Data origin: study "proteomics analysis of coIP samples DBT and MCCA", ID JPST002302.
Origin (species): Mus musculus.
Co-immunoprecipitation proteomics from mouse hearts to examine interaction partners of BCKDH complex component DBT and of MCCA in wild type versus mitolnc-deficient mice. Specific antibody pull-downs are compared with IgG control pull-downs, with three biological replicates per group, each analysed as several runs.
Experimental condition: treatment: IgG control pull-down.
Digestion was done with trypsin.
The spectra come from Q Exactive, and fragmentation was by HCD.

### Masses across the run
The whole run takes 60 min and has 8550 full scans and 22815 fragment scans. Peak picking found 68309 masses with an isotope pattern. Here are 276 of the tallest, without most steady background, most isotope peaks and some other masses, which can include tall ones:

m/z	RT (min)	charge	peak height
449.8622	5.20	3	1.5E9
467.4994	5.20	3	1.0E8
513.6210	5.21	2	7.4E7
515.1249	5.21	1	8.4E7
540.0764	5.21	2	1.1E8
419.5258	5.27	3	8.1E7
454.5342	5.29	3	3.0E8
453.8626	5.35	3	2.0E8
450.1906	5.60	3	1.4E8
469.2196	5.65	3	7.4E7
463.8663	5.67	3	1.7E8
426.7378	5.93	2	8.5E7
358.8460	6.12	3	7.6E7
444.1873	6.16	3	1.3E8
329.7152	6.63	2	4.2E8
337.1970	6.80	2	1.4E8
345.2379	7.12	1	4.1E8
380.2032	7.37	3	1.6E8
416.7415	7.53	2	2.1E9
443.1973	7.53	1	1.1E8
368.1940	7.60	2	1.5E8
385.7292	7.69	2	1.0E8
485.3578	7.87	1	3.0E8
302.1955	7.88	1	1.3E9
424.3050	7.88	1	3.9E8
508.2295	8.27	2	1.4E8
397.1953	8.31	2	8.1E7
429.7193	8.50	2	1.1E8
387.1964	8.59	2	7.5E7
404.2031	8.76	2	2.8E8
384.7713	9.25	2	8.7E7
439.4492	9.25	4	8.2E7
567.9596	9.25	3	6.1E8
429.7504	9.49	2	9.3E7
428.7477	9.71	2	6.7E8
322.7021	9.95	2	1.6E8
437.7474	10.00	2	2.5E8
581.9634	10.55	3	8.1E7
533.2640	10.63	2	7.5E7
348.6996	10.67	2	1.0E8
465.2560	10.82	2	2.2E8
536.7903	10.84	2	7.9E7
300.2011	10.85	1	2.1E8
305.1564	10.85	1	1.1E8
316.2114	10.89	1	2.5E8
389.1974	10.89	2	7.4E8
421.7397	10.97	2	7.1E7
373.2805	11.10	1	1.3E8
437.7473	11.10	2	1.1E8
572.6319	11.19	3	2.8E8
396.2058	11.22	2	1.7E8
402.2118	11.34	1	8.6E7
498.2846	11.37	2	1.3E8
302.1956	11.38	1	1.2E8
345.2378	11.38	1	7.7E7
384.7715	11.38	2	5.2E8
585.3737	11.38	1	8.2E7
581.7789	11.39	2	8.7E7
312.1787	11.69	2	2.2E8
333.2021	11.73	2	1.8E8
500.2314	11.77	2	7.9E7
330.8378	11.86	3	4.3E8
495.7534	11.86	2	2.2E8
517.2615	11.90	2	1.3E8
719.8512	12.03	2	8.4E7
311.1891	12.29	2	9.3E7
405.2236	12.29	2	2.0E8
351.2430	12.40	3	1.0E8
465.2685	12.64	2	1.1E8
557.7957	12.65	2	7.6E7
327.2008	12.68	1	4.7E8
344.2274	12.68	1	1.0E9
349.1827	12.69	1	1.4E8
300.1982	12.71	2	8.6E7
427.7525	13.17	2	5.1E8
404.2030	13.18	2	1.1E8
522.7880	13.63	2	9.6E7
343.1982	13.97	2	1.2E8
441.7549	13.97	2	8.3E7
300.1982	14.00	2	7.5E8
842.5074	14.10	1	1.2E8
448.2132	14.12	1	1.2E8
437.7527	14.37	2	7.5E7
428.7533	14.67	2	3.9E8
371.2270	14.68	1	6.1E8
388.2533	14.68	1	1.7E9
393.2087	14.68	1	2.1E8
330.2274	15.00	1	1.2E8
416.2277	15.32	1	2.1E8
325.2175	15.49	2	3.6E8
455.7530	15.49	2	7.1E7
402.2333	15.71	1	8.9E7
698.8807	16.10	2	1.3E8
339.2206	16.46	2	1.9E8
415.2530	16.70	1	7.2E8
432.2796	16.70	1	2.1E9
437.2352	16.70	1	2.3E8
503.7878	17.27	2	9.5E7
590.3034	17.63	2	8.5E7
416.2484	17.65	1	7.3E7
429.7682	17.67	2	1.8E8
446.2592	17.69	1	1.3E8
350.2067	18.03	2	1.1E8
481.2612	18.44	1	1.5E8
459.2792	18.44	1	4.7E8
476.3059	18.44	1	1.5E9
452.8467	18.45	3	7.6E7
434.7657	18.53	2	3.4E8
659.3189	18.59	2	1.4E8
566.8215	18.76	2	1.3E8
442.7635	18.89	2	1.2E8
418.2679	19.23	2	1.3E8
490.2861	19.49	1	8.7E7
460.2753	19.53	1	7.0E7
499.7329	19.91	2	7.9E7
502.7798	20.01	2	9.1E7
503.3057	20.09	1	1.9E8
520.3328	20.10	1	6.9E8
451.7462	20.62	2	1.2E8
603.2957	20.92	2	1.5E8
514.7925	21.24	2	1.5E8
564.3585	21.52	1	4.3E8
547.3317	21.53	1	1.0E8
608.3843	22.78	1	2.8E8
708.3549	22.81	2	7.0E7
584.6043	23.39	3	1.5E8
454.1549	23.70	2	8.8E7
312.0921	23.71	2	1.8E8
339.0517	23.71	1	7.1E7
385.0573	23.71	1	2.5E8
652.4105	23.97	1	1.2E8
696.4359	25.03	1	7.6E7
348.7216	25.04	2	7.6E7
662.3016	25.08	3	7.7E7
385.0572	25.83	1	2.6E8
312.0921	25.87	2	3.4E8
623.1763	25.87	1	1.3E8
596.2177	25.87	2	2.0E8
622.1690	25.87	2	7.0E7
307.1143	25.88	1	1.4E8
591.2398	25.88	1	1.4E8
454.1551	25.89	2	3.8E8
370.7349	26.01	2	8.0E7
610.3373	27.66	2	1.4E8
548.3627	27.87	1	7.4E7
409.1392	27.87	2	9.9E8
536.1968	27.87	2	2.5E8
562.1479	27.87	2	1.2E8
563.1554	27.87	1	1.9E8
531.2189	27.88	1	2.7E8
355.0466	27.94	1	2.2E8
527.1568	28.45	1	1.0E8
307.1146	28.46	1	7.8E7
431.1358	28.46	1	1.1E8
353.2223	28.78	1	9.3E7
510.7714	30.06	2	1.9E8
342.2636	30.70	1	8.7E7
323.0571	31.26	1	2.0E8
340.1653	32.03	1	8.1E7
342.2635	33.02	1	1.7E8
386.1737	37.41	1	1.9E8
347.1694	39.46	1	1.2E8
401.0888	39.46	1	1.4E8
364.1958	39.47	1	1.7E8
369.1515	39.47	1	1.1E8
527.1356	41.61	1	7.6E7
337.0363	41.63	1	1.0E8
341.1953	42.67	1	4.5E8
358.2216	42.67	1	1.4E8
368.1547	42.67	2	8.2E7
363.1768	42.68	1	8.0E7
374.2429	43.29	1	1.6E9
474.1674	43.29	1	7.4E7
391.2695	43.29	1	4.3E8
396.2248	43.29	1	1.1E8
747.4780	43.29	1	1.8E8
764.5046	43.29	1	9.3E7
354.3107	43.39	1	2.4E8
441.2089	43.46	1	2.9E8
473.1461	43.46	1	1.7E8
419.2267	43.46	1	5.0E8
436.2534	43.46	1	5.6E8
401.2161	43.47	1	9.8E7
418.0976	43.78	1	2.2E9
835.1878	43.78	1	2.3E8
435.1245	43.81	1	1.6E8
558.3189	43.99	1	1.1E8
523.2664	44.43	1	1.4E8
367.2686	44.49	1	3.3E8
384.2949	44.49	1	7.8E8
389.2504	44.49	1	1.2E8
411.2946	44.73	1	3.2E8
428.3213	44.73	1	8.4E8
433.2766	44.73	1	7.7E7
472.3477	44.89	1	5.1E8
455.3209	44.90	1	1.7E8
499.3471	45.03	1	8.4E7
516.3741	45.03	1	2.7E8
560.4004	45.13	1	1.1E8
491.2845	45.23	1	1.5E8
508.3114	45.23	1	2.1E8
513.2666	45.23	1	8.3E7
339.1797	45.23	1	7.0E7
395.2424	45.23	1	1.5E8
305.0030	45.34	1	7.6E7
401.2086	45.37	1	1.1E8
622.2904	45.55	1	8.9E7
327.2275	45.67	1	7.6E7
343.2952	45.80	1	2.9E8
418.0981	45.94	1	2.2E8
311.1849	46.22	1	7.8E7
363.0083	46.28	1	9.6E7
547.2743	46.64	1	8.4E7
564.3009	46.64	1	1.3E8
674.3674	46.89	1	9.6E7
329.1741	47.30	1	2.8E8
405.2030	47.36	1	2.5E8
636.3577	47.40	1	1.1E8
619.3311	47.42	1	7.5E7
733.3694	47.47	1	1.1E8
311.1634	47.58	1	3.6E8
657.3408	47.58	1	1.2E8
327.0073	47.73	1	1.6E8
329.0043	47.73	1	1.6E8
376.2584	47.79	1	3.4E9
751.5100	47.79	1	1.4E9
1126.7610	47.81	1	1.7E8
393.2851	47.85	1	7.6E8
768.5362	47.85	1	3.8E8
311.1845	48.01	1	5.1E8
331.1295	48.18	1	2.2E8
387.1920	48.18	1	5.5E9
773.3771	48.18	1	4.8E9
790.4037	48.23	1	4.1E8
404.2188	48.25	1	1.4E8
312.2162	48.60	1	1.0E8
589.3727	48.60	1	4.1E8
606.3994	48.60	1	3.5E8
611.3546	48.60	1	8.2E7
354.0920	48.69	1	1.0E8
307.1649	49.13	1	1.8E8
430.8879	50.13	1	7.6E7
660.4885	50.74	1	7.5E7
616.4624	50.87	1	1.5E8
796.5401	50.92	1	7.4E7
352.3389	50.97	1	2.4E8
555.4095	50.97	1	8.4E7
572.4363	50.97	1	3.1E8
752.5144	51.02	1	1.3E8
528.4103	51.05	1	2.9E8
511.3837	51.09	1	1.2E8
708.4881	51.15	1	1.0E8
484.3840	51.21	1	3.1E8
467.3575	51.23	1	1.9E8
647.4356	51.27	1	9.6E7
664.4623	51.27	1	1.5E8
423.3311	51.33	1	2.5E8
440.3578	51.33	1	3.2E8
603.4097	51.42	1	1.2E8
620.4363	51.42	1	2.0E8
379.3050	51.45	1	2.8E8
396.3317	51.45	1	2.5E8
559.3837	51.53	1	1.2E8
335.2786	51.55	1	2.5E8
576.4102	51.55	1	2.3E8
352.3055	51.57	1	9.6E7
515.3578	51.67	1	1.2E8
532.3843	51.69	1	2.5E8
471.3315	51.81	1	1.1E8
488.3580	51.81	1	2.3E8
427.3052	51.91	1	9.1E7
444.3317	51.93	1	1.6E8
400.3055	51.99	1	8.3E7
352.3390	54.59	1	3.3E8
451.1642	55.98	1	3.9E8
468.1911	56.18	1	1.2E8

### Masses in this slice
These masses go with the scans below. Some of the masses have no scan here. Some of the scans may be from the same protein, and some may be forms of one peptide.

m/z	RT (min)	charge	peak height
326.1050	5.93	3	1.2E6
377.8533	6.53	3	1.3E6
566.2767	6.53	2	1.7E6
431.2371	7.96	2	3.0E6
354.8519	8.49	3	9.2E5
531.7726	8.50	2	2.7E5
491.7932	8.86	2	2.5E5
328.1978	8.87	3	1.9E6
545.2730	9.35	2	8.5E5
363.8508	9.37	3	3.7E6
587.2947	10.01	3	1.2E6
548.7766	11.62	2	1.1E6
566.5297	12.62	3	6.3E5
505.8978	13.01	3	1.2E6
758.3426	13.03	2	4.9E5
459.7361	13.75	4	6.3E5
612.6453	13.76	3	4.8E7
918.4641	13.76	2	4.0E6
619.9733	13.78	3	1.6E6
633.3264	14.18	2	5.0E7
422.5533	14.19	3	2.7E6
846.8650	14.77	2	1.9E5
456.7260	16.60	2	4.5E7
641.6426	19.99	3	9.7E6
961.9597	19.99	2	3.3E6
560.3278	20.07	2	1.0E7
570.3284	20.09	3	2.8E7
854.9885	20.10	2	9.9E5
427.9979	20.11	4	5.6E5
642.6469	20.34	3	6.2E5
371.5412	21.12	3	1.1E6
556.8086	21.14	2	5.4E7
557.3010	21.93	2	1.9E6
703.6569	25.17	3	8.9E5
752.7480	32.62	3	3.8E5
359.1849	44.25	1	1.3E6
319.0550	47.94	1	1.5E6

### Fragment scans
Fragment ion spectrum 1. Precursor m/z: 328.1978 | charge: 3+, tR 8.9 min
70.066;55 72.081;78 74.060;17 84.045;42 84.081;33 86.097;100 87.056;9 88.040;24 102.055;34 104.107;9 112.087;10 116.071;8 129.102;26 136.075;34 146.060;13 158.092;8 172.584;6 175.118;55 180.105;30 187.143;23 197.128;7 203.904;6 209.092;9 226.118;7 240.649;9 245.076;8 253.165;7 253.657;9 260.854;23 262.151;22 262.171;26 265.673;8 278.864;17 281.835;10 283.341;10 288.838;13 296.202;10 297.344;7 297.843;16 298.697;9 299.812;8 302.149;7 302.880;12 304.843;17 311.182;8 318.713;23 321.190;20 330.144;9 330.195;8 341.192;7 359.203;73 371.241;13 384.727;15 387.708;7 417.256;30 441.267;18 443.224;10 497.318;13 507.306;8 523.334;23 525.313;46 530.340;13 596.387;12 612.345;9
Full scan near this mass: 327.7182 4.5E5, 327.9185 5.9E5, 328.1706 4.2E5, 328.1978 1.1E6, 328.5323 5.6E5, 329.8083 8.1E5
Peptide: TLRPGVPSR, firm, 99%
Marked peaks:
P immonium: 70.07
V immonium: 72.08
a1: 74.06
L/I immonium: 86.10
R-NH3 immonium: 112.09
y1-NH3: 158.09
y1: 175.12
y3 2+: 180.11
a2: 187.14
b2-H2O: 197.13
y2: 262.15
int. RPG: 311.18
y3-H2O: 341.19
y3: 359.20
b3: 371.24
y7 2+: 384.73
y8 2+: 441.27
a5: 497.32
b5-H2O: 507.31
b5: 525.31
y6: 612.35

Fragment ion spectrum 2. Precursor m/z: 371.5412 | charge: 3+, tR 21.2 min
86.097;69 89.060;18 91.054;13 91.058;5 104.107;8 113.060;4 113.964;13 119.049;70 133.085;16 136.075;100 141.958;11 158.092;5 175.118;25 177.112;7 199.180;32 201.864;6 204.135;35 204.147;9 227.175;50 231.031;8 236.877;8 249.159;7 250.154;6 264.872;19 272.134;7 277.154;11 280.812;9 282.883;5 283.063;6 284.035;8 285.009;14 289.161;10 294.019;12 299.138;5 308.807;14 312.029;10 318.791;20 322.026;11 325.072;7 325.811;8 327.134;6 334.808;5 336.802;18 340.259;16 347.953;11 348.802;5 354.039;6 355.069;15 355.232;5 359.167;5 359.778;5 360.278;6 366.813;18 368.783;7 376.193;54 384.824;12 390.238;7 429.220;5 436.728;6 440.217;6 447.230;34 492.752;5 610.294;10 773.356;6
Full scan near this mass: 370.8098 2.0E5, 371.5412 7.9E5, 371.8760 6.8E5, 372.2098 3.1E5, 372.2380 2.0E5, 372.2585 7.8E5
Peptide: LLIYYASNR, firm, 99%
Marked peaks:
L/I immonium: 86.10
Y immonium: 136.08
y1-NH3: 158.09
y1: 175.12
a2: 199.18
b2: 227.18
int. IY-CO: 249.16
y2-NH3: 272.13
int. IY: 277.15
y2: 289.16
int. YY-CO: 299.14
int. YY: 327.13
b3: 340.26
y3-NH3: 359.17
y3: 376.19
int. LIY: 390.24
y4-H2O: 429.22
int. IYY: 440.22
y4: 447.23
y5: 610.29
y6: 773.36

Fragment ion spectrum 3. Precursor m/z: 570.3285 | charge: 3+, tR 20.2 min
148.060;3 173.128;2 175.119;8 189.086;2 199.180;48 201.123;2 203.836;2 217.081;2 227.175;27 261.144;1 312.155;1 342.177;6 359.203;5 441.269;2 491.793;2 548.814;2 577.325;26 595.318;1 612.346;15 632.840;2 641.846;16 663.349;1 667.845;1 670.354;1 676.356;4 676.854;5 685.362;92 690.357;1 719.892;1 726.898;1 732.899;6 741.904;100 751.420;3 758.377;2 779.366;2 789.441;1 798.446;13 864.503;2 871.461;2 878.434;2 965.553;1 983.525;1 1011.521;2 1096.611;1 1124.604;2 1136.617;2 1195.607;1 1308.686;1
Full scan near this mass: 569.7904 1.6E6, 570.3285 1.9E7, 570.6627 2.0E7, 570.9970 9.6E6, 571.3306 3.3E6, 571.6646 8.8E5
Compared with scan 1, this peptide measures about 726.39 Da heavier. Recurring here: scan 1's y1, y3, y6 and y8 2+.
Peptide: LLISEGNTLRPGVPSR, firm, 99%
Marked peaks:
int. IS-CO: 173.13
y1: 175.12
int. SE-CO: 189.09
a2: 199.18
int. IS: 201.12
int. SE: 217.08
b2: 227.18
y3-NH3: 342.18
y3: 359.20
y8 2+: 441.27
y9 2+: 491.79
y10 2+: 548.81
y11 2+: 577.33
y6-NH3: 595.32
y6: 612.35
y12-H2O 2+: 632.84
y12 2+: 641.85
y13-H2O 2+: 676.36
y13-NH3 2+: 676.85
y13 2+: 685.36
y14-H2O 2+: 732.90
y14 2+: 741.90
y7-NH3: 751.42
y15-H2O 2+: 789.44
y15 2+: 798.45
y8-NH3: 864.50
y9-NH3: 965.55
y10: 1096.61
y11-NH3: 1136.62

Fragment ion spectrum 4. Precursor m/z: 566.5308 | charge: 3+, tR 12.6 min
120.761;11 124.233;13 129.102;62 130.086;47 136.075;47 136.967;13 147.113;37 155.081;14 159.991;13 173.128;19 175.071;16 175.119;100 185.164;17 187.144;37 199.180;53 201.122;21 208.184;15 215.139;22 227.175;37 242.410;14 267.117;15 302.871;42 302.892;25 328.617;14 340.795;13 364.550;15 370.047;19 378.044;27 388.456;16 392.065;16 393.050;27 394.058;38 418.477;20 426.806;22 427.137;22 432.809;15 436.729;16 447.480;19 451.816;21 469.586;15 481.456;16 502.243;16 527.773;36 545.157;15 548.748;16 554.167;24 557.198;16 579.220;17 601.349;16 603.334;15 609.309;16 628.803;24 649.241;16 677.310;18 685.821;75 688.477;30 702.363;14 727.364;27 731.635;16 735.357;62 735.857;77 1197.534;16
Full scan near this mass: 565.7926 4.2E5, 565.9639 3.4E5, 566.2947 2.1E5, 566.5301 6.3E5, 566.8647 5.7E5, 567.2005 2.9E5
Peptide: unknown

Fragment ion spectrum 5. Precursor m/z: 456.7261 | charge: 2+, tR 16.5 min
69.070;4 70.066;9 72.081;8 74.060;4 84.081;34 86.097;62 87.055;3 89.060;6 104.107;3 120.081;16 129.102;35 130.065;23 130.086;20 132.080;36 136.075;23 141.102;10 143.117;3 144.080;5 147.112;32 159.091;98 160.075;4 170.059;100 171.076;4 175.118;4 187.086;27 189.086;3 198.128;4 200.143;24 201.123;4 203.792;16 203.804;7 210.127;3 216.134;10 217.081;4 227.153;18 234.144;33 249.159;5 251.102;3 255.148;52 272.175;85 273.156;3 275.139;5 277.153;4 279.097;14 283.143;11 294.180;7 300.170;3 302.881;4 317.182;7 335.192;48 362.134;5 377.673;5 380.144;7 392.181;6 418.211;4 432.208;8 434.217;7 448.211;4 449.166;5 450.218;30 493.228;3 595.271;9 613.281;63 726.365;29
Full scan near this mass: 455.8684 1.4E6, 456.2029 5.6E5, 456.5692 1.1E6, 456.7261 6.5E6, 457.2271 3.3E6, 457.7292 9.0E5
Peptide: WIYDTSK, firm, 99%
Marked peaks:
T immonium: 74.06
K-NH3 immonium: 84.08
L/I immonium: 86.10
y1-H2O: 129.10
y1-NH3: 130.09
Y immonium: 136.08
y1: 147.11
W immonium: 159.09
int. TS-H2O: 171.08
int. TS: 189.09
y2-H2O: 216.13
int. DT: 217.08
y2: 234.14
int. IY-CO: 249.16
int. YD-CO: 251.10
a2: 272.18
int. IY: 277.15
int. YD: 279.10
b2: 300.17
y3-H2O: 317.18
y3: 335.19
int. YDT-H2O: 362.13
int. YDT: 380.14
int. IYD: 392.18
y4-H2O: 432.21
precursor-NH3 2+: 448.21
y4: 450.22
int. IYDT: 493.23
y5-H2O: 595.27
y5: 613.28
y6: 726.37

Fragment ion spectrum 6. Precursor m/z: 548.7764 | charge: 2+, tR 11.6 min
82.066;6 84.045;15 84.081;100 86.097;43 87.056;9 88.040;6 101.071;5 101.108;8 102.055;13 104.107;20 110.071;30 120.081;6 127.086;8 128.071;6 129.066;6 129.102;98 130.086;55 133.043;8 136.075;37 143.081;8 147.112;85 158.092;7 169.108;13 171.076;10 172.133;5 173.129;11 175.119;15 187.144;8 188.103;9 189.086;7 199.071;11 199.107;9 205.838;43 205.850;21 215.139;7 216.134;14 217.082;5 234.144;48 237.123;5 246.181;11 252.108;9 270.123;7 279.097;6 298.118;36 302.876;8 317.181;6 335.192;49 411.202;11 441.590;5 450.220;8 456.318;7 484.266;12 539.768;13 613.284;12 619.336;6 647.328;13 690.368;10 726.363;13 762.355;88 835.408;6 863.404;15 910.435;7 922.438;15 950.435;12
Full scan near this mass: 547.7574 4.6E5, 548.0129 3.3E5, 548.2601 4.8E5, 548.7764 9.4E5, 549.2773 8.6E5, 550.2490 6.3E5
Against scan 5, the neutral mass is about 184.10 Da heavier. The peaks in common include scan 5's y1, y2, y3, y4, y5 and y6. Shifted by that mass: scan 5's b2 to 484.27 (b3 here).
Peptide: (fo)-RWIYDTSK, good, 85%
Marked peaks:
K-NH3 immonium: 84.08
L/I immonium: 86.10
D immonium: 88.04
K immonium: 101.11
y1-H2O: 129.10
y1-NH3: 130.09
Y immonium: 136.08
y1: 147.11
int. TS-H2O: 171.08
int. TS: 189.09
int. DT-H2O: 199.07
y2-H2O: 216.13
int. DT: 217.08
y2: 234.14
int. YD: 279.10
y3-H2O: 317.18
y3: 335.19
y4: 450.22
b3: 484.27
precursor-H2O 2+: 539.77
y5: 613.28
a4: 619.34
b4: 647.33
y6: 726.36
b5: 762.36
a6: 835.41
b6: 863.40
a7: 922.44
b7: 950.44

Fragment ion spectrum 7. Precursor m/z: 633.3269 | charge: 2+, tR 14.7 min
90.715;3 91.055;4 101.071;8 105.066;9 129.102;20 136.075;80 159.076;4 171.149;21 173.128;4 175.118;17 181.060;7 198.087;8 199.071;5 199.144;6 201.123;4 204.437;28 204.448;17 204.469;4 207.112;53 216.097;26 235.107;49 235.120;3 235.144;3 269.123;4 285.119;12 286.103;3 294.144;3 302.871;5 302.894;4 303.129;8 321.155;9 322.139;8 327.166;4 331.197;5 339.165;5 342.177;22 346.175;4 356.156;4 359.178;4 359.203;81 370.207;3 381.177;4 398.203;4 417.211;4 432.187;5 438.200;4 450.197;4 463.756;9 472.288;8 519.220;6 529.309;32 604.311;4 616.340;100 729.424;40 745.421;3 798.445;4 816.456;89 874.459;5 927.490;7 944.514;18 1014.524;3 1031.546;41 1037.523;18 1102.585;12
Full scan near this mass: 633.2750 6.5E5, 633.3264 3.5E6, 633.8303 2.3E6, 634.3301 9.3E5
Peptide: YASQSISGIPSR, firm, 99%
Marked peaks:
Q immonium: 101.07
Y immonium: 136.08
int. AS: 159.08
int. SI-CO: 173.13
y1: 175.12
int. SQ-H2O: 198.09
int. SI: 201.12
a2: 207.11
int. SQ: 216.10
b2: 235.11
int. SQS-H2O: 285.12
a3: 294.14
int. SQS: 303.13
b3: 322.14
y3-NH3: 342.18
y3: 359.20
b4-H2O: 432.19
b4: 450.20
y9-H2O 2+: 463.76
y4: 472.29
b5-H2O: 519.22
y5: 529.31
y6: 616.34
y7: 729.42
y8-H2O: 798.45
y8: 816.46
y9-NH3: 927.49
y9: 944.51
y10-NH3: 1014.52
y10: 1031.55
y11: 1102.59

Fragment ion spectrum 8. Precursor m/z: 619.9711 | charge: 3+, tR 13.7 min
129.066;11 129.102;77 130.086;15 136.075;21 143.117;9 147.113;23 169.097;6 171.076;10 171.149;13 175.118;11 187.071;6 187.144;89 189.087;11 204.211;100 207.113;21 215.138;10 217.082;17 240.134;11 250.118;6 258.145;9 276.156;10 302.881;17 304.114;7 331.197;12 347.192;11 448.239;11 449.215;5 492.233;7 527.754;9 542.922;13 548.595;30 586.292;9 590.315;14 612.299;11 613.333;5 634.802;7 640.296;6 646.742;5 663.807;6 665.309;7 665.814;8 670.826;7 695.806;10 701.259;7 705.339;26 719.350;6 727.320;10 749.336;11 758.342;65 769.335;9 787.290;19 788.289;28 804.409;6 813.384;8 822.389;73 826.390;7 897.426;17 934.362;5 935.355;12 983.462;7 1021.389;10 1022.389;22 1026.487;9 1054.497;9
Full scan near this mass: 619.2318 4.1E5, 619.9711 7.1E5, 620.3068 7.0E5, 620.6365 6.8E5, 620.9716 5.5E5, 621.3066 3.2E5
Peptide: TLKGETTTEAVDAATAEK with a sodium ion in place of a proton (+21.982 Da) (unlocalised), good, 90%
Marked peaks:
y1-H2O: 129.10
y1-NH3: 130.09
y1: 147.11
int. GE: 187.07
a2: 187.14
b2: 215.14
y2-H2O: 258.15
y2: 276.16
y3: 347.19
y4: 448.24
b9 2+: 492.23
b10 2+: 527.75
y16 3+: 548.60
y17 3+: 586.29
y6: 590.32
b12 2+: 634.80
y13 2+: 665.31
y13 2+ iso1: 665.81
y7: 705.34
y15-H2O 2+: 749.34
y15 2+: 758.34
y8: 804.41
y16-H2O 2+: 813.38
y16 2+: 822.39
b9: 983.46
b10: 1054.50

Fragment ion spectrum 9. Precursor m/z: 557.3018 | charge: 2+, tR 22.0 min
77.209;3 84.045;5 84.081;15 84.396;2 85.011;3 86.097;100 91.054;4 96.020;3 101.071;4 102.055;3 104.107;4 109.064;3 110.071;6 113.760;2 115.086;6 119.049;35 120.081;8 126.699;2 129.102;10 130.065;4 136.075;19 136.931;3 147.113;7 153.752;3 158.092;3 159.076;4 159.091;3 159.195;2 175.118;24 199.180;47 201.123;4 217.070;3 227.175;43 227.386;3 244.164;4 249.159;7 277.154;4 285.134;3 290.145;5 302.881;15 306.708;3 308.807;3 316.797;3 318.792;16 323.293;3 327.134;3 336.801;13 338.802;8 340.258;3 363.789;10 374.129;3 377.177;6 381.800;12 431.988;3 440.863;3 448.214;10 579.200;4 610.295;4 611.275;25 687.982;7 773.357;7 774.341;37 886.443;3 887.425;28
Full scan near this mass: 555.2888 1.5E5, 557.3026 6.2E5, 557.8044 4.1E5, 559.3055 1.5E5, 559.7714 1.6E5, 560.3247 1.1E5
Against scan 2, this peptide measures about 0.99 Da heavier. Shared peaks include that scan's b2, b3 and y1. Moved by the same mass: scan 2's y2 to 290.15, y3 to 377.18, y4 to 448.21, y5 to 611.28, y6 to 774.34.
Peptide: LLIYYASN(deam)R, firm, 99%
Marked peaks:
L/I immonium: 86.10
Y immonium: 136.08
y1-NH3: 158.09
int. AS: 159.08
y1: 175.12
a2: 199.18
b2: 227.18
int. IY-CO: 249.16
int. IY: 277.15
y2: 290.15
int. YY: 327.13
b3: 340.26
y3: 377.18
y4: 448.21
y5: 611.28
y6: 774.34
y7: 887.43

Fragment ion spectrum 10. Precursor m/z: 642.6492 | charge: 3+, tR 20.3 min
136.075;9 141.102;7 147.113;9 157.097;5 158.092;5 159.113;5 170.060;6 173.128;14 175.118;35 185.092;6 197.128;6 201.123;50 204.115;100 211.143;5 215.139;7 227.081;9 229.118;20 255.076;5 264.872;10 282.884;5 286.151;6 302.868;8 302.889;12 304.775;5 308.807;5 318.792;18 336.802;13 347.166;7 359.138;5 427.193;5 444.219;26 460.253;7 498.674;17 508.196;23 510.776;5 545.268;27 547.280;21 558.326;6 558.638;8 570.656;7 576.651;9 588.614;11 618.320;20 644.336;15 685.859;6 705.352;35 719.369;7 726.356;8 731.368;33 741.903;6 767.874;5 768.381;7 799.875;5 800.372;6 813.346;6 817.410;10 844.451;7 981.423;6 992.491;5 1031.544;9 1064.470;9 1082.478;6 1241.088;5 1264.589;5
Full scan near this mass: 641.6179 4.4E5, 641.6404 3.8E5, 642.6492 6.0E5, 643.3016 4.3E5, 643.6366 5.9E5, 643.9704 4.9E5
Peptide: not identified

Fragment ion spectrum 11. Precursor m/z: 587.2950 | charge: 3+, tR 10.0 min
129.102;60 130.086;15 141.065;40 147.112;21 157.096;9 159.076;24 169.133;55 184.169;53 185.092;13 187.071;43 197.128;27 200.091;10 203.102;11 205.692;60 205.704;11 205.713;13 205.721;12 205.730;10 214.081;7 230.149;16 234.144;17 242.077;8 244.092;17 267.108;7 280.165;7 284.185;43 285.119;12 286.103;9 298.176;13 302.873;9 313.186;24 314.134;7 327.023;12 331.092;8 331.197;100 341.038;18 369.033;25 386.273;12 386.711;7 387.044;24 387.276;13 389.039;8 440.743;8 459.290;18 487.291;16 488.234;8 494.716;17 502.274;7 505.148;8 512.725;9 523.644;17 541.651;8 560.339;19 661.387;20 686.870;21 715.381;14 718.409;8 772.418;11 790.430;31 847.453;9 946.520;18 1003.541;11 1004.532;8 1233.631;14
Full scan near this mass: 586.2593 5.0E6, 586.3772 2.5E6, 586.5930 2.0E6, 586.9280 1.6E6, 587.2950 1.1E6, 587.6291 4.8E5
Peptide: GEPGAILTGDVPLEMMK via the M+2 peak, speculative, 35% or GHRGPRGPDGPAGEQGSK, speculative, 15%
Marked peaks under the best match:
y1-H2O: 129.10
y1-NH3: 130.09
y1: 147.11
a2: 159.08
b2: 187.07
y7: 847.45
y11: 1233.63

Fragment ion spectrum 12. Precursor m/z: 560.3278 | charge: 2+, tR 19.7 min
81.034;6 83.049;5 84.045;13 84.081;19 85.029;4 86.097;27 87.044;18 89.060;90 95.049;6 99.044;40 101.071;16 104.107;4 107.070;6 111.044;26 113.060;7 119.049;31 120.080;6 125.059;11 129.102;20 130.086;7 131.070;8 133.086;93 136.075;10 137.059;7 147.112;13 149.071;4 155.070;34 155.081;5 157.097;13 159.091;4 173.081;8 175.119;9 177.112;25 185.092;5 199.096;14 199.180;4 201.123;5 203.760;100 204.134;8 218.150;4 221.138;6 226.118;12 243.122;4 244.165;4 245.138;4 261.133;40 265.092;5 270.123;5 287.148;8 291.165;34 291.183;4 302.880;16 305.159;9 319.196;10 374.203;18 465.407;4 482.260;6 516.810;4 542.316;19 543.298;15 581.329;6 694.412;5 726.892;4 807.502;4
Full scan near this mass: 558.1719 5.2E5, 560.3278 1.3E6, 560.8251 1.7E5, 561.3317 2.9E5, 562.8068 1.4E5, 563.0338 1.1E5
Peptide: SPQLLVYTAK, tentative, 40%
Marked peaks:
Q-NH3 immonium: 84.05
K-NH3 immonium: 84.08
L/I immonium: 86.10
Q immonium: 101.07
y1-H2O: 129.10
y1-NH3: 130.09
Y immonium: 136.08
y1: 147.11
a2: 157.10
b2: 185.09
y2-NH3: 201.12
y2: 218.15
y5 2+: 291.17
y3: 319.20
y4: 482.26
y9 2+: 516.81
y5: 581.33
y6: 694.41
y7: 807.50

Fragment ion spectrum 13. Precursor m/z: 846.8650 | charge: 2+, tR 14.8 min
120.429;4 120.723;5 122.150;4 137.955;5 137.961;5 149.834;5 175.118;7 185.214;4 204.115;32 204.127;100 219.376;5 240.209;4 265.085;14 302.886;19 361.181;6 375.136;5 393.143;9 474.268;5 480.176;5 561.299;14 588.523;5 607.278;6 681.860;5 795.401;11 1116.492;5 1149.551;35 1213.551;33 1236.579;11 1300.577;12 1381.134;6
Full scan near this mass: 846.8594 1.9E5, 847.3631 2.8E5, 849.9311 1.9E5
Peptide: M(diox)TQSPSSM(ox)YASLGER, good, 85%
Marked peaks:
y1: 175.12
b2: 265.09
y3: 361.18
b3-H2O: 375.14
b3: 393.14
y4: 474.27
b4: 480.18
y5: 561.30
y11 2+: 607.28
y7: 795.40
y10: 1116.49
y11-CH4SO: 1149.55
y11: 1213.55
y12-CH4SO: 1236.58
y12: 1300.58

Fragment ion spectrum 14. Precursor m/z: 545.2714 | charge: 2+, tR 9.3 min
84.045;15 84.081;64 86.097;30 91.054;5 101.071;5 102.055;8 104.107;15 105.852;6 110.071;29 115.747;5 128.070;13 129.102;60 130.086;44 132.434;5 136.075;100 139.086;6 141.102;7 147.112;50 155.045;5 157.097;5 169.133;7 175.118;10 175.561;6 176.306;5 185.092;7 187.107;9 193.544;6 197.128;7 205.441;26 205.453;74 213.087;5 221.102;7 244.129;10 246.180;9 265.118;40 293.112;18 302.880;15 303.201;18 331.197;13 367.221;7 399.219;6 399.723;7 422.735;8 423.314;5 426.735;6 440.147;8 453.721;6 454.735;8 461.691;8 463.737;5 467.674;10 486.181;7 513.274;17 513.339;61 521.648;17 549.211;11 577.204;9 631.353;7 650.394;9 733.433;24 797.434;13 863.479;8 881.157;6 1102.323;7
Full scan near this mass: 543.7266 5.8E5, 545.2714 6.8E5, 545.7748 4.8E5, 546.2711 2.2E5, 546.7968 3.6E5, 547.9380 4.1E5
Peptide: YEM(ox)HPLGVK, firm, 99%
Marked peaks:
E-H2O immonium: 84.05
K-NH3 immonium: 84.08
L/I immonium: 86.10
E immonium: 102.06
H immonium: 110.07
y1-H2O: 129.10
y1-NH3: 130.09
Y immonium: 136.08
y1: 147.11
int. GV: 157.10
y2: 246.18
a2: 265.12
b2: 293.11
y3: 303.20
y7-CH4SO 2+: 367.22
y7 2+: 399.22
b3: 440.15
y8-H2O 2+: 454.74
y8 2+: 463.74
precursor-CH4SO 2+: 513.27
y5: 513.34
a4: 549.21
b4: 577.20
y6: 650.39
y7-CH4SO: 733.43
y7: 797.43

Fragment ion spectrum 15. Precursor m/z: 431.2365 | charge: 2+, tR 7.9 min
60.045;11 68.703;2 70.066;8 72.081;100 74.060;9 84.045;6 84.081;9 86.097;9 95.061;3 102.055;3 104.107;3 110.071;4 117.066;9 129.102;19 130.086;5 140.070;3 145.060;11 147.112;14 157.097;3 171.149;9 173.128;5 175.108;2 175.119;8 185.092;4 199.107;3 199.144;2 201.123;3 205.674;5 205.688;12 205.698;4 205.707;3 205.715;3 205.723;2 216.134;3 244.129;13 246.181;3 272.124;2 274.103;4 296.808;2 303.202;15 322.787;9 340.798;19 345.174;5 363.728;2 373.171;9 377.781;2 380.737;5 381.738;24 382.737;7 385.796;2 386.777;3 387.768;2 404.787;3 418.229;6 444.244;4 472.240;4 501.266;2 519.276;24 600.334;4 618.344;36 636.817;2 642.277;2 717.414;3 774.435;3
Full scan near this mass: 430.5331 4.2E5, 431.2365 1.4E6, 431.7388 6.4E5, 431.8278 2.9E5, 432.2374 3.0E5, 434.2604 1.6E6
Peptide: SGVVTDGVK, firm, 99%
Marked peaks:
a1: 60.05
V immonium: 72.08
T immonium: 74.06
K-NH3 immonium: 84.08
a2: 117.07
y1-H2O: 129.10
y1-NH3: 130.09
b2: 145.06
y1: 147.11
int. GV: 157.10
int. VV-CO: 171.15
int. VT-CO: 173.13
int. VV: 199.14
int. VT: 201.12
a3: 216.13
b3: 244.13
y2: 246.18
int. DGV: 272.12
int. TDG: 274.10
y3: 303.20
int. VTDG: 373.17
y4: 418.23
b5: 444.24
y5-H2O: 501.27
y5: 519.28
y6-H2O: 600.33
y6: 618.34
y7: 717.41
y8: 774.44

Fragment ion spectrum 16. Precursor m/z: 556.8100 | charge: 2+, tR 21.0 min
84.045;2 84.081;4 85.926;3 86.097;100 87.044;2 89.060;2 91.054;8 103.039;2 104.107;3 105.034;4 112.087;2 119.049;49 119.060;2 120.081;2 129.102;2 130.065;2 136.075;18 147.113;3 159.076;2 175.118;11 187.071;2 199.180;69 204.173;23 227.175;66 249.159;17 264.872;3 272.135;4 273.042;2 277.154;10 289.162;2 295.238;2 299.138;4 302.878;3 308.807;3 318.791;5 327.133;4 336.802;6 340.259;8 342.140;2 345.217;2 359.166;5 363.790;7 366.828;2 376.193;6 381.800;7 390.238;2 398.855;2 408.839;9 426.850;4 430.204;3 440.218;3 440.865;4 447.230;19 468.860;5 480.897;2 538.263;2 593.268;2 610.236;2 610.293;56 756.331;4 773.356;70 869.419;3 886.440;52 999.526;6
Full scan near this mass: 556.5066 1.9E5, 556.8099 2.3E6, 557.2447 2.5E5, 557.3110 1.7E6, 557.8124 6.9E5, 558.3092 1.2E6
Same neutral mass as scan 2, at another charge and at about the same time. Shared peaks include that scan's b2, b3, y1, y2, y3, y4, y5 and y6.
Peptide: LLIYYASNR, firm, 99%
Marked peaks:
L/I immonium: 86.10
R-NH3 immonium: 112.09
Y immonium: 136.08
int. AS: 159.08
y1: 175.12
a2: 199.18
b2: 227.18
int. IY-CO: 249.16
y2-NH3: 272.14
int. IY: 277.15
y2: 289.16
int. YY-CO: 299.14
int. YY: 327.13
b3: 340.26
y3-NH3: 359.17
y3: 376.19
int. LIY: 390.24
y4-NH3: 430.20
int. IYY: 440.22
y4: 447.23
y5-NH3: 593.27
y5: 610.29
y6-NH3: 756.33
y6: 773.36
y7-NH3: 869.42
y7: 886.44
y8: 999.53

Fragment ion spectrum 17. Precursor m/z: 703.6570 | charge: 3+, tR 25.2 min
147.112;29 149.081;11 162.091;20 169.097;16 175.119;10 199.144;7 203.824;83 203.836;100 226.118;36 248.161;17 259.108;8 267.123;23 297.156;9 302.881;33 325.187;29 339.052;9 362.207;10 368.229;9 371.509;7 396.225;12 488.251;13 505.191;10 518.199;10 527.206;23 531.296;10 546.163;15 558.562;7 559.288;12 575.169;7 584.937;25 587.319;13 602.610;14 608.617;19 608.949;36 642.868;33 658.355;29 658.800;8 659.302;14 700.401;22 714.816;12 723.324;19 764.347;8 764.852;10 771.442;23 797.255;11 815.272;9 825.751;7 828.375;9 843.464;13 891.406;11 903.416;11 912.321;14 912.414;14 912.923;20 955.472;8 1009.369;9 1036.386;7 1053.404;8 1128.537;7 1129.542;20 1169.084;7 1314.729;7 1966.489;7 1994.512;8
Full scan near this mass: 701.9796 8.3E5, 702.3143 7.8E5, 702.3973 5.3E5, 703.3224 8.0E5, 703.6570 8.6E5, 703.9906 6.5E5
Peptide: QPAVYNPTEWREDMESR via the M+1 peak, speculative, 35%
Marked peaks:
y1: 175.12
b2: 226.12
b3: 297.16
a4: 368.23
b4: 396.23
a5: 531.30
b5: 559.29

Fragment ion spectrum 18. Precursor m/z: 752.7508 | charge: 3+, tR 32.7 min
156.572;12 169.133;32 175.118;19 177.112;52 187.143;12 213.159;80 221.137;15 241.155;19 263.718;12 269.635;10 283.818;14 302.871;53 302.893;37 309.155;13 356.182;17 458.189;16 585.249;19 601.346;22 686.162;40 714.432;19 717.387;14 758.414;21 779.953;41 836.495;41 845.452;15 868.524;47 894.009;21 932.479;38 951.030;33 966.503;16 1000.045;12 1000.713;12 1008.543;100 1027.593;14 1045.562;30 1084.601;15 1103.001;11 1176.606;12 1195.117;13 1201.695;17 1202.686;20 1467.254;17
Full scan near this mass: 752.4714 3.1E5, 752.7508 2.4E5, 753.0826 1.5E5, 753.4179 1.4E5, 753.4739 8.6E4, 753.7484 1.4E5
Peptide: (+26)-TLDNDIMLIKLSSP(ox)VTLNAR, tentative, 40%
Marked peaks:
y1: 175.12
a2: 213.16
b2: 241.16
b3: 356.18
int. LDND: 458.19
b5: 585.25
y11 2+: 601.35
y13 2+: 714.43
y14 2+: 779.95
y15 2+: 836.50
y16 2+: 894.01
y17 2+: 951.03
y18 2+: 1008.54
y11: 1201.70

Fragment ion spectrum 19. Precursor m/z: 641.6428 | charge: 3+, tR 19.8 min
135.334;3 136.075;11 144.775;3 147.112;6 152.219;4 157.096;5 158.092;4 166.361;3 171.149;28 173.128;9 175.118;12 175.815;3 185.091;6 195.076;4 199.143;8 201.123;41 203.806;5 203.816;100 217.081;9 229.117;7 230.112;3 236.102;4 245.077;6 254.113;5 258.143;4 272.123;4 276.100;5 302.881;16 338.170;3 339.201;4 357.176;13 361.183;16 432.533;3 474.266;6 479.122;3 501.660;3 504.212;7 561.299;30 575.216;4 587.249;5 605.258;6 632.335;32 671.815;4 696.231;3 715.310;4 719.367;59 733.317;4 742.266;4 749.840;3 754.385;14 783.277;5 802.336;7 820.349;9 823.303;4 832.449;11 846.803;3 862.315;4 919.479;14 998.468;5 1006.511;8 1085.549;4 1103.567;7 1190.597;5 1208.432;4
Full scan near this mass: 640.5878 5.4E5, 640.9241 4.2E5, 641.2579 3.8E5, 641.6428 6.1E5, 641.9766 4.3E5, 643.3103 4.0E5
Peptide: DIQM(ox)TQSPSSLSASLGER, firm, 99%
Marked peaks:
int. SP-CO: 157.10
y1-NH3: 158.09
y1: 175.12
int. SP: 185.09
a2: 201.12
b2: 229.12
int. TQ: 230.11
int. SPS-H2O: 254.11
int. SLG: 258.14
int. SPS: 272.12
int. QM(ox): 276.10
b3: 357.18
y3: 361.18
y4: 474.27
b4: 504.21
y5: 561.30
b5-H2O: 587.25
b5: 605.26
y6: 632.34
b6-H2O: 715.31
y7: 719.37
b6: 733.32
b7-H2O: 802.34
b7: 820.35
y8: 832.45
y9: 919.48
y10: 1006.51
y11-H2O: 1085.55
y11: 1103.57
y12: 1190.60

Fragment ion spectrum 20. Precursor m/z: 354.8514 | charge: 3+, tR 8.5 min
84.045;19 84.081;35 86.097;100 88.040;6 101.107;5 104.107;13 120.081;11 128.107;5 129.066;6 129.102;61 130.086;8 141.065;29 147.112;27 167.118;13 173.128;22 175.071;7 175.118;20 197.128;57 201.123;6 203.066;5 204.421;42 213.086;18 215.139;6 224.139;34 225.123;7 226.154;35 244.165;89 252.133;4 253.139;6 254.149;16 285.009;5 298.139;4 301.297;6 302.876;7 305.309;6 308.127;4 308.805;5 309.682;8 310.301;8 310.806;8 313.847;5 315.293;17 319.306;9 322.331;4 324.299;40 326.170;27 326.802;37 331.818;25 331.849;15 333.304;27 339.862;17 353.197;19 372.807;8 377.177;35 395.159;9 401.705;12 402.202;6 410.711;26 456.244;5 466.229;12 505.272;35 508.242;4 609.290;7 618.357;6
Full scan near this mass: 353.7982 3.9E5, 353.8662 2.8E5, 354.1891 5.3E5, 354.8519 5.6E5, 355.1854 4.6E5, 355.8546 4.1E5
Peptide: ELDSLKSDR, firm, 99%
Marked peaks:
E-H2O immonium: 84.05
K-NH3 immonium: 84.08
L/I immonium: 86.10
D immonium: 88.04
K immonium: 101.11
y1: 175.12
a2: 215.14
b2-H2O: 225.12
y4 2+: 253.14
y5 2+: 309.68
y6 2+: 353.20
y3: 377.18
y7-H2O 2+: 401.71
y7-NH3 2+: 402.20
y7 2+: 410.71
y4: 505.27
y5: 618.36

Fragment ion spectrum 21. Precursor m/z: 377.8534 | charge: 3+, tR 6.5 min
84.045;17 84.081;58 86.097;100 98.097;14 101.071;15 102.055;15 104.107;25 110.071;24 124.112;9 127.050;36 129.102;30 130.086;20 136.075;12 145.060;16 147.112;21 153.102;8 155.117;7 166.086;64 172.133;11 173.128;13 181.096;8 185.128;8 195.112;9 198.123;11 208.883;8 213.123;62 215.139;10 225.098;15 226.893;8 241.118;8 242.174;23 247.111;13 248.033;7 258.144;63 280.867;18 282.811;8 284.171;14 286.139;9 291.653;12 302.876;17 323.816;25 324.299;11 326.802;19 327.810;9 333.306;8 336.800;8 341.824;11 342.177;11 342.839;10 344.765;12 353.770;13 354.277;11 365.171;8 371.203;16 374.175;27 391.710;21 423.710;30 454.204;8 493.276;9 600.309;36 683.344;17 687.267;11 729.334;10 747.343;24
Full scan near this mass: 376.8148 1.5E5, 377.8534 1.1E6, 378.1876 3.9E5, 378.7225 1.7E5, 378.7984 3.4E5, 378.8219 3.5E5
Peptide: GDIVM(ox)TQSHK, firm, 99%
Marked peaks:
Q-NH3 immonium: 84.05
K-NH3 immonium: 84.08
L/I immonium: 86.10
Q immonium: 101.07
H immonium: 110.07
y1-H2O: 129.10
y1-NH3: 130.09
a2: 145.06
y1: 147.11
a3: 258.14
y7 3+: 282.81
y2: 284.17
b3: 286.14
y5-H2O 2+: 291.65
y6-CH4SO 2+: 342.18
y6-H2O 2+: 365.17
y3: 371.20
y6 2+: 374.18
y7-CH4SO 2+: 391.71
y7 2+: 423.71
int. TQSH: 454.20
y5: 600.31
y6-CH4SO: 683.34
y6-H2O: 729.33
y6: 747.34

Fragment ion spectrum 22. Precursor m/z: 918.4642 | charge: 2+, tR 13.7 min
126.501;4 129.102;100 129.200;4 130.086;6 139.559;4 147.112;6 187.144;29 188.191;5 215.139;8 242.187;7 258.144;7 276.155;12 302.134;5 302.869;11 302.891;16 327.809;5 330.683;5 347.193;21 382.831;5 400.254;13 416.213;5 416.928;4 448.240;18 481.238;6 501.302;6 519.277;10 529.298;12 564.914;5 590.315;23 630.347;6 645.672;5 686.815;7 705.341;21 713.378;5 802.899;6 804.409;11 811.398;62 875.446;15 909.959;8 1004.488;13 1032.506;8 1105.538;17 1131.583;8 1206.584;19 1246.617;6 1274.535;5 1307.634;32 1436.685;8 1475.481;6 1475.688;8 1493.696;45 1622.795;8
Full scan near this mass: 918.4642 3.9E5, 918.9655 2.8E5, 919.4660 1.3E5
Relative to scan 8, this peptide measures about 21.98 Da lighter. Recurring here: scan 8's b2, y1, y2, y3, y4, y6, y7 and y8. Moved by the same mass, divided by the ion's charge: that scan's y16 2+ to 811.40.
Peptide: TLKGETTTEAVDAATAEK, firm, 99%
Marked peaks:
y1-H2O: 129.10
y1-NH3: 130.09
y1: 147.11
a2: 187.14
b2: 215.14
int. LK: 242.19
y2-H2O: 258.14
y2: 276.16
int. TEA: 302.13
y3: 347.19
b4: 400.25
int. KGET: 416.21
y4: 448.24
a5: 501.30
y5: 519.28
b5: 529.30
y6: 590.32
b6: 630.35
y7: 705.34
b7-H2O: 713.38
y8: 804.41
y16 2+: 811.40
y9: 875.45
precursor-NH3 2+: 909.96
y10: 1004.49
y11: 1105.54
b11: 1131.58
y12: 1206.58
b12: 1246.62
y13: 1307.63
y14: 1436.69
y15-H2O: 1475.69
y15: 1493.70

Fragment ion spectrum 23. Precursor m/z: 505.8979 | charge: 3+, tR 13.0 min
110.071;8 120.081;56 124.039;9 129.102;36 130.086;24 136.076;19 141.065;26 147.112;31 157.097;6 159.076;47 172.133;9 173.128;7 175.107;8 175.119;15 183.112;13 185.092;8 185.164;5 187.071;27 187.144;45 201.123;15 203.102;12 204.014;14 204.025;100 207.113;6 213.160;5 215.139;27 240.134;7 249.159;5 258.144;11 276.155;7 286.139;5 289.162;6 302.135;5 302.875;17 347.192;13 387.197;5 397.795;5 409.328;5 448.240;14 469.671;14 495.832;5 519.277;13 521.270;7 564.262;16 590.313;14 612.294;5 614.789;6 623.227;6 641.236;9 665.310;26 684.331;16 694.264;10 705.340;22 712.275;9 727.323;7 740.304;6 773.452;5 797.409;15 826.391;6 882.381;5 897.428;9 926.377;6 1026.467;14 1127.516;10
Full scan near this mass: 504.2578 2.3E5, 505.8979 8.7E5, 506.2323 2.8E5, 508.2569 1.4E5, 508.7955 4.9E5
Against scan 8, this peptide measures about 342.22 Da lighter. The peaks in common include that scan's y1, y2, y3, y4, y6 and y13 2+.
Peptide: GETTTEAVDAATAEK plus a sodium ion in place of a proton (+21.982 Da), site not determined, good, 90%
Marked peaks:
y1-H2O: 129.10
y1-NH3: 130.09
y1: 147.11
a2: 159.08
b2: 187.07
y2-H2O: 258.14
y2: 276.16
int. TEA: 302.14
y3: 347.19
y4: 448.24
y5: 519.28
y11 2+: 564.26
y6: 590.31
y12 2+: 614.79
y13 2+: 665.31
y7: 727.32
y8: 826.39
y9: 897.43
b9: 926.38
y10: 1026.47
y11: 1127.52

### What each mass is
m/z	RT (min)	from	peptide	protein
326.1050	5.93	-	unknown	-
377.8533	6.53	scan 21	GDIVM(ox)TQSHK	Igkv6-17
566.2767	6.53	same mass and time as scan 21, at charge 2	GDIVM(ox)TQSHK	Igkv6-17
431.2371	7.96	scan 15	SGVVTDGVK	Etfb
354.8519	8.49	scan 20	ELDSLKSDR	Bdh1
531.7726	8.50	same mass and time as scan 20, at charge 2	ELDSLKSDR	Bdh1
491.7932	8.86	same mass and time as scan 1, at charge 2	TLRPGVPSR	Igkv17-121
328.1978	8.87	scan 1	TLRPGVPSR	Igkv17-121
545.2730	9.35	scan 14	YEM(ox)HPLGVK	Bdh1
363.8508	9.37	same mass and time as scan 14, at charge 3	YEM(ox)HPLGVK	Bdh1
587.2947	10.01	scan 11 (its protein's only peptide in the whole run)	GEPGAILTGDVPLEMMK via the M+2 peak (only a guess)	Col15a1, if the peptide is right (rests on one peptide)
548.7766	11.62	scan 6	(fo)-RWIYDTSK	Igkv4-70
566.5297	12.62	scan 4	unknown	-
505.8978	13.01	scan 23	GETTTEAVDAATAEK and a sodium ion in place of a proton (+21.982 Da), position not fixed by the fragments	spg of Streptococcus sp., a contaminant
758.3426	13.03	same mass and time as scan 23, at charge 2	GETTTEAVDAATAEK and a sodium ion in place of a proton (+21.982 Da), position not fixed by the fragments	spg of Streptococcus sp., a contaminant
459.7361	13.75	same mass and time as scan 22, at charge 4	TLKGETTTEAVDAATAEK	spg of Streptococcus sp., a contaminant
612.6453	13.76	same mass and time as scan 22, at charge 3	TLKGETTTEAVDAATAEK	spg of Streptococcus sp., a contaminant
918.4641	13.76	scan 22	TLKGETTTEAVDAATAEK	spg of Streptococcus sp., a contaminant
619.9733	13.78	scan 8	TLKGETTTEAVDAATAEK with a sodium ion in place of a proton (+21.982 Da) (unlocalised)	spg of Streptococcus sp., a contaminant
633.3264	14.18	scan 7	YASQSISGIPSR	B2 12-1 anti-human butyrylcholinesterase (BChE) light chain variable region (A0A0M4KPD8)
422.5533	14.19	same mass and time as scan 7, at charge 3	YASQSISGIPSR	B2 12-1 anti-human butyrylcholinesterase (BChE) light chain variable region (A0A0M4KPD8)
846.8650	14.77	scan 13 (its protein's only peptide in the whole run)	M(diox)TQSPSSM(ox)YASLGER	Anti-colorectal carcinoma light chain (Q7TS98) (rests on one peptide)
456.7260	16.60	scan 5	WIYDTSK	Igkv4-70
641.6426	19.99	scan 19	DIQM(ox)TQSPSSLSASLGER	Igkv9-120 (or a close relative)
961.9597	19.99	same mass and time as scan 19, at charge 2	DIQM(ox)TQSPSSLSASLGER	Igkv9-120 (or a close relative)
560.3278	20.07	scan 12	SPQLLVYTAK (only a guess)	-
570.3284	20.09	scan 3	LLISEGNTLRPGVPSR	Igkv17-121
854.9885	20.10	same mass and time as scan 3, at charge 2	LLISEGNTLRPGVPSR	Igkv17-121
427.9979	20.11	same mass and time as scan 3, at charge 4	LLISEGNTLRPGVPSR	Igkv17-121
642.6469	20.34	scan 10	unknown	-
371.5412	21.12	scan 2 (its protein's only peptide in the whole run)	LLIYYASNR	MAb 6H10 light chain (A0A0U5BC76) (rests on one peptide)
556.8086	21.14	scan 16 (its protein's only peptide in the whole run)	LLIYYASNR	MAb 6H10 light chain (A0A0U5BC76) (rests on one peptide)
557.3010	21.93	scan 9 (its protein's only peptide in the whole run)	LLIYYASN(deam)R	MAb 6H10 light chain (A0A0U5BC76) (rests on one peptide)
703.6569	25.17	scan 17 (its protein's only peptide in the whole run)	QPAVYNPTEWREDMESR via the M+1 peak (only a guess)	Ankrd48, if the peptide is right (rests on one peptide)
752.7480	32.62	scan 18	(+26)-TLDNDIMLIKLSSP(ox)VTLNAR (only a guess)	Try10, if the peptide is right
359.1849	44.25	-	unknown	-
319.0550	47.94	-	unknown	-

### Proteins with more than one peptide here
- Scans 1 and 3: 2 peptides of Immunoglobulin kappa variable 17-121 (Igkv17-121, A0A0G2JFA8). These scans cover residues 68-83 of its 117 residues.
- Scans 5 and 6: 2 peptides of Anti-MOG Z12 variable light chain (Igkv4-70, Q8VDD0). These scans cover residues 67-74 of its 134 residues.
- Scans 8, 22 and 23: 2 peptides of Immunoglobulin G-binding protein G (spg, P06654, Streptococcus sp.), a common contaminant. These scans cover residues 237-254 of its 448 residues.
- Scans 14 and 20: 2 peptides of D-beta-hydroxybutyrate dehydrogenase, mitochondrial (Bdh1, Q80XN0). These scans cover residues 98-106 and 224-232 of its 343 residues.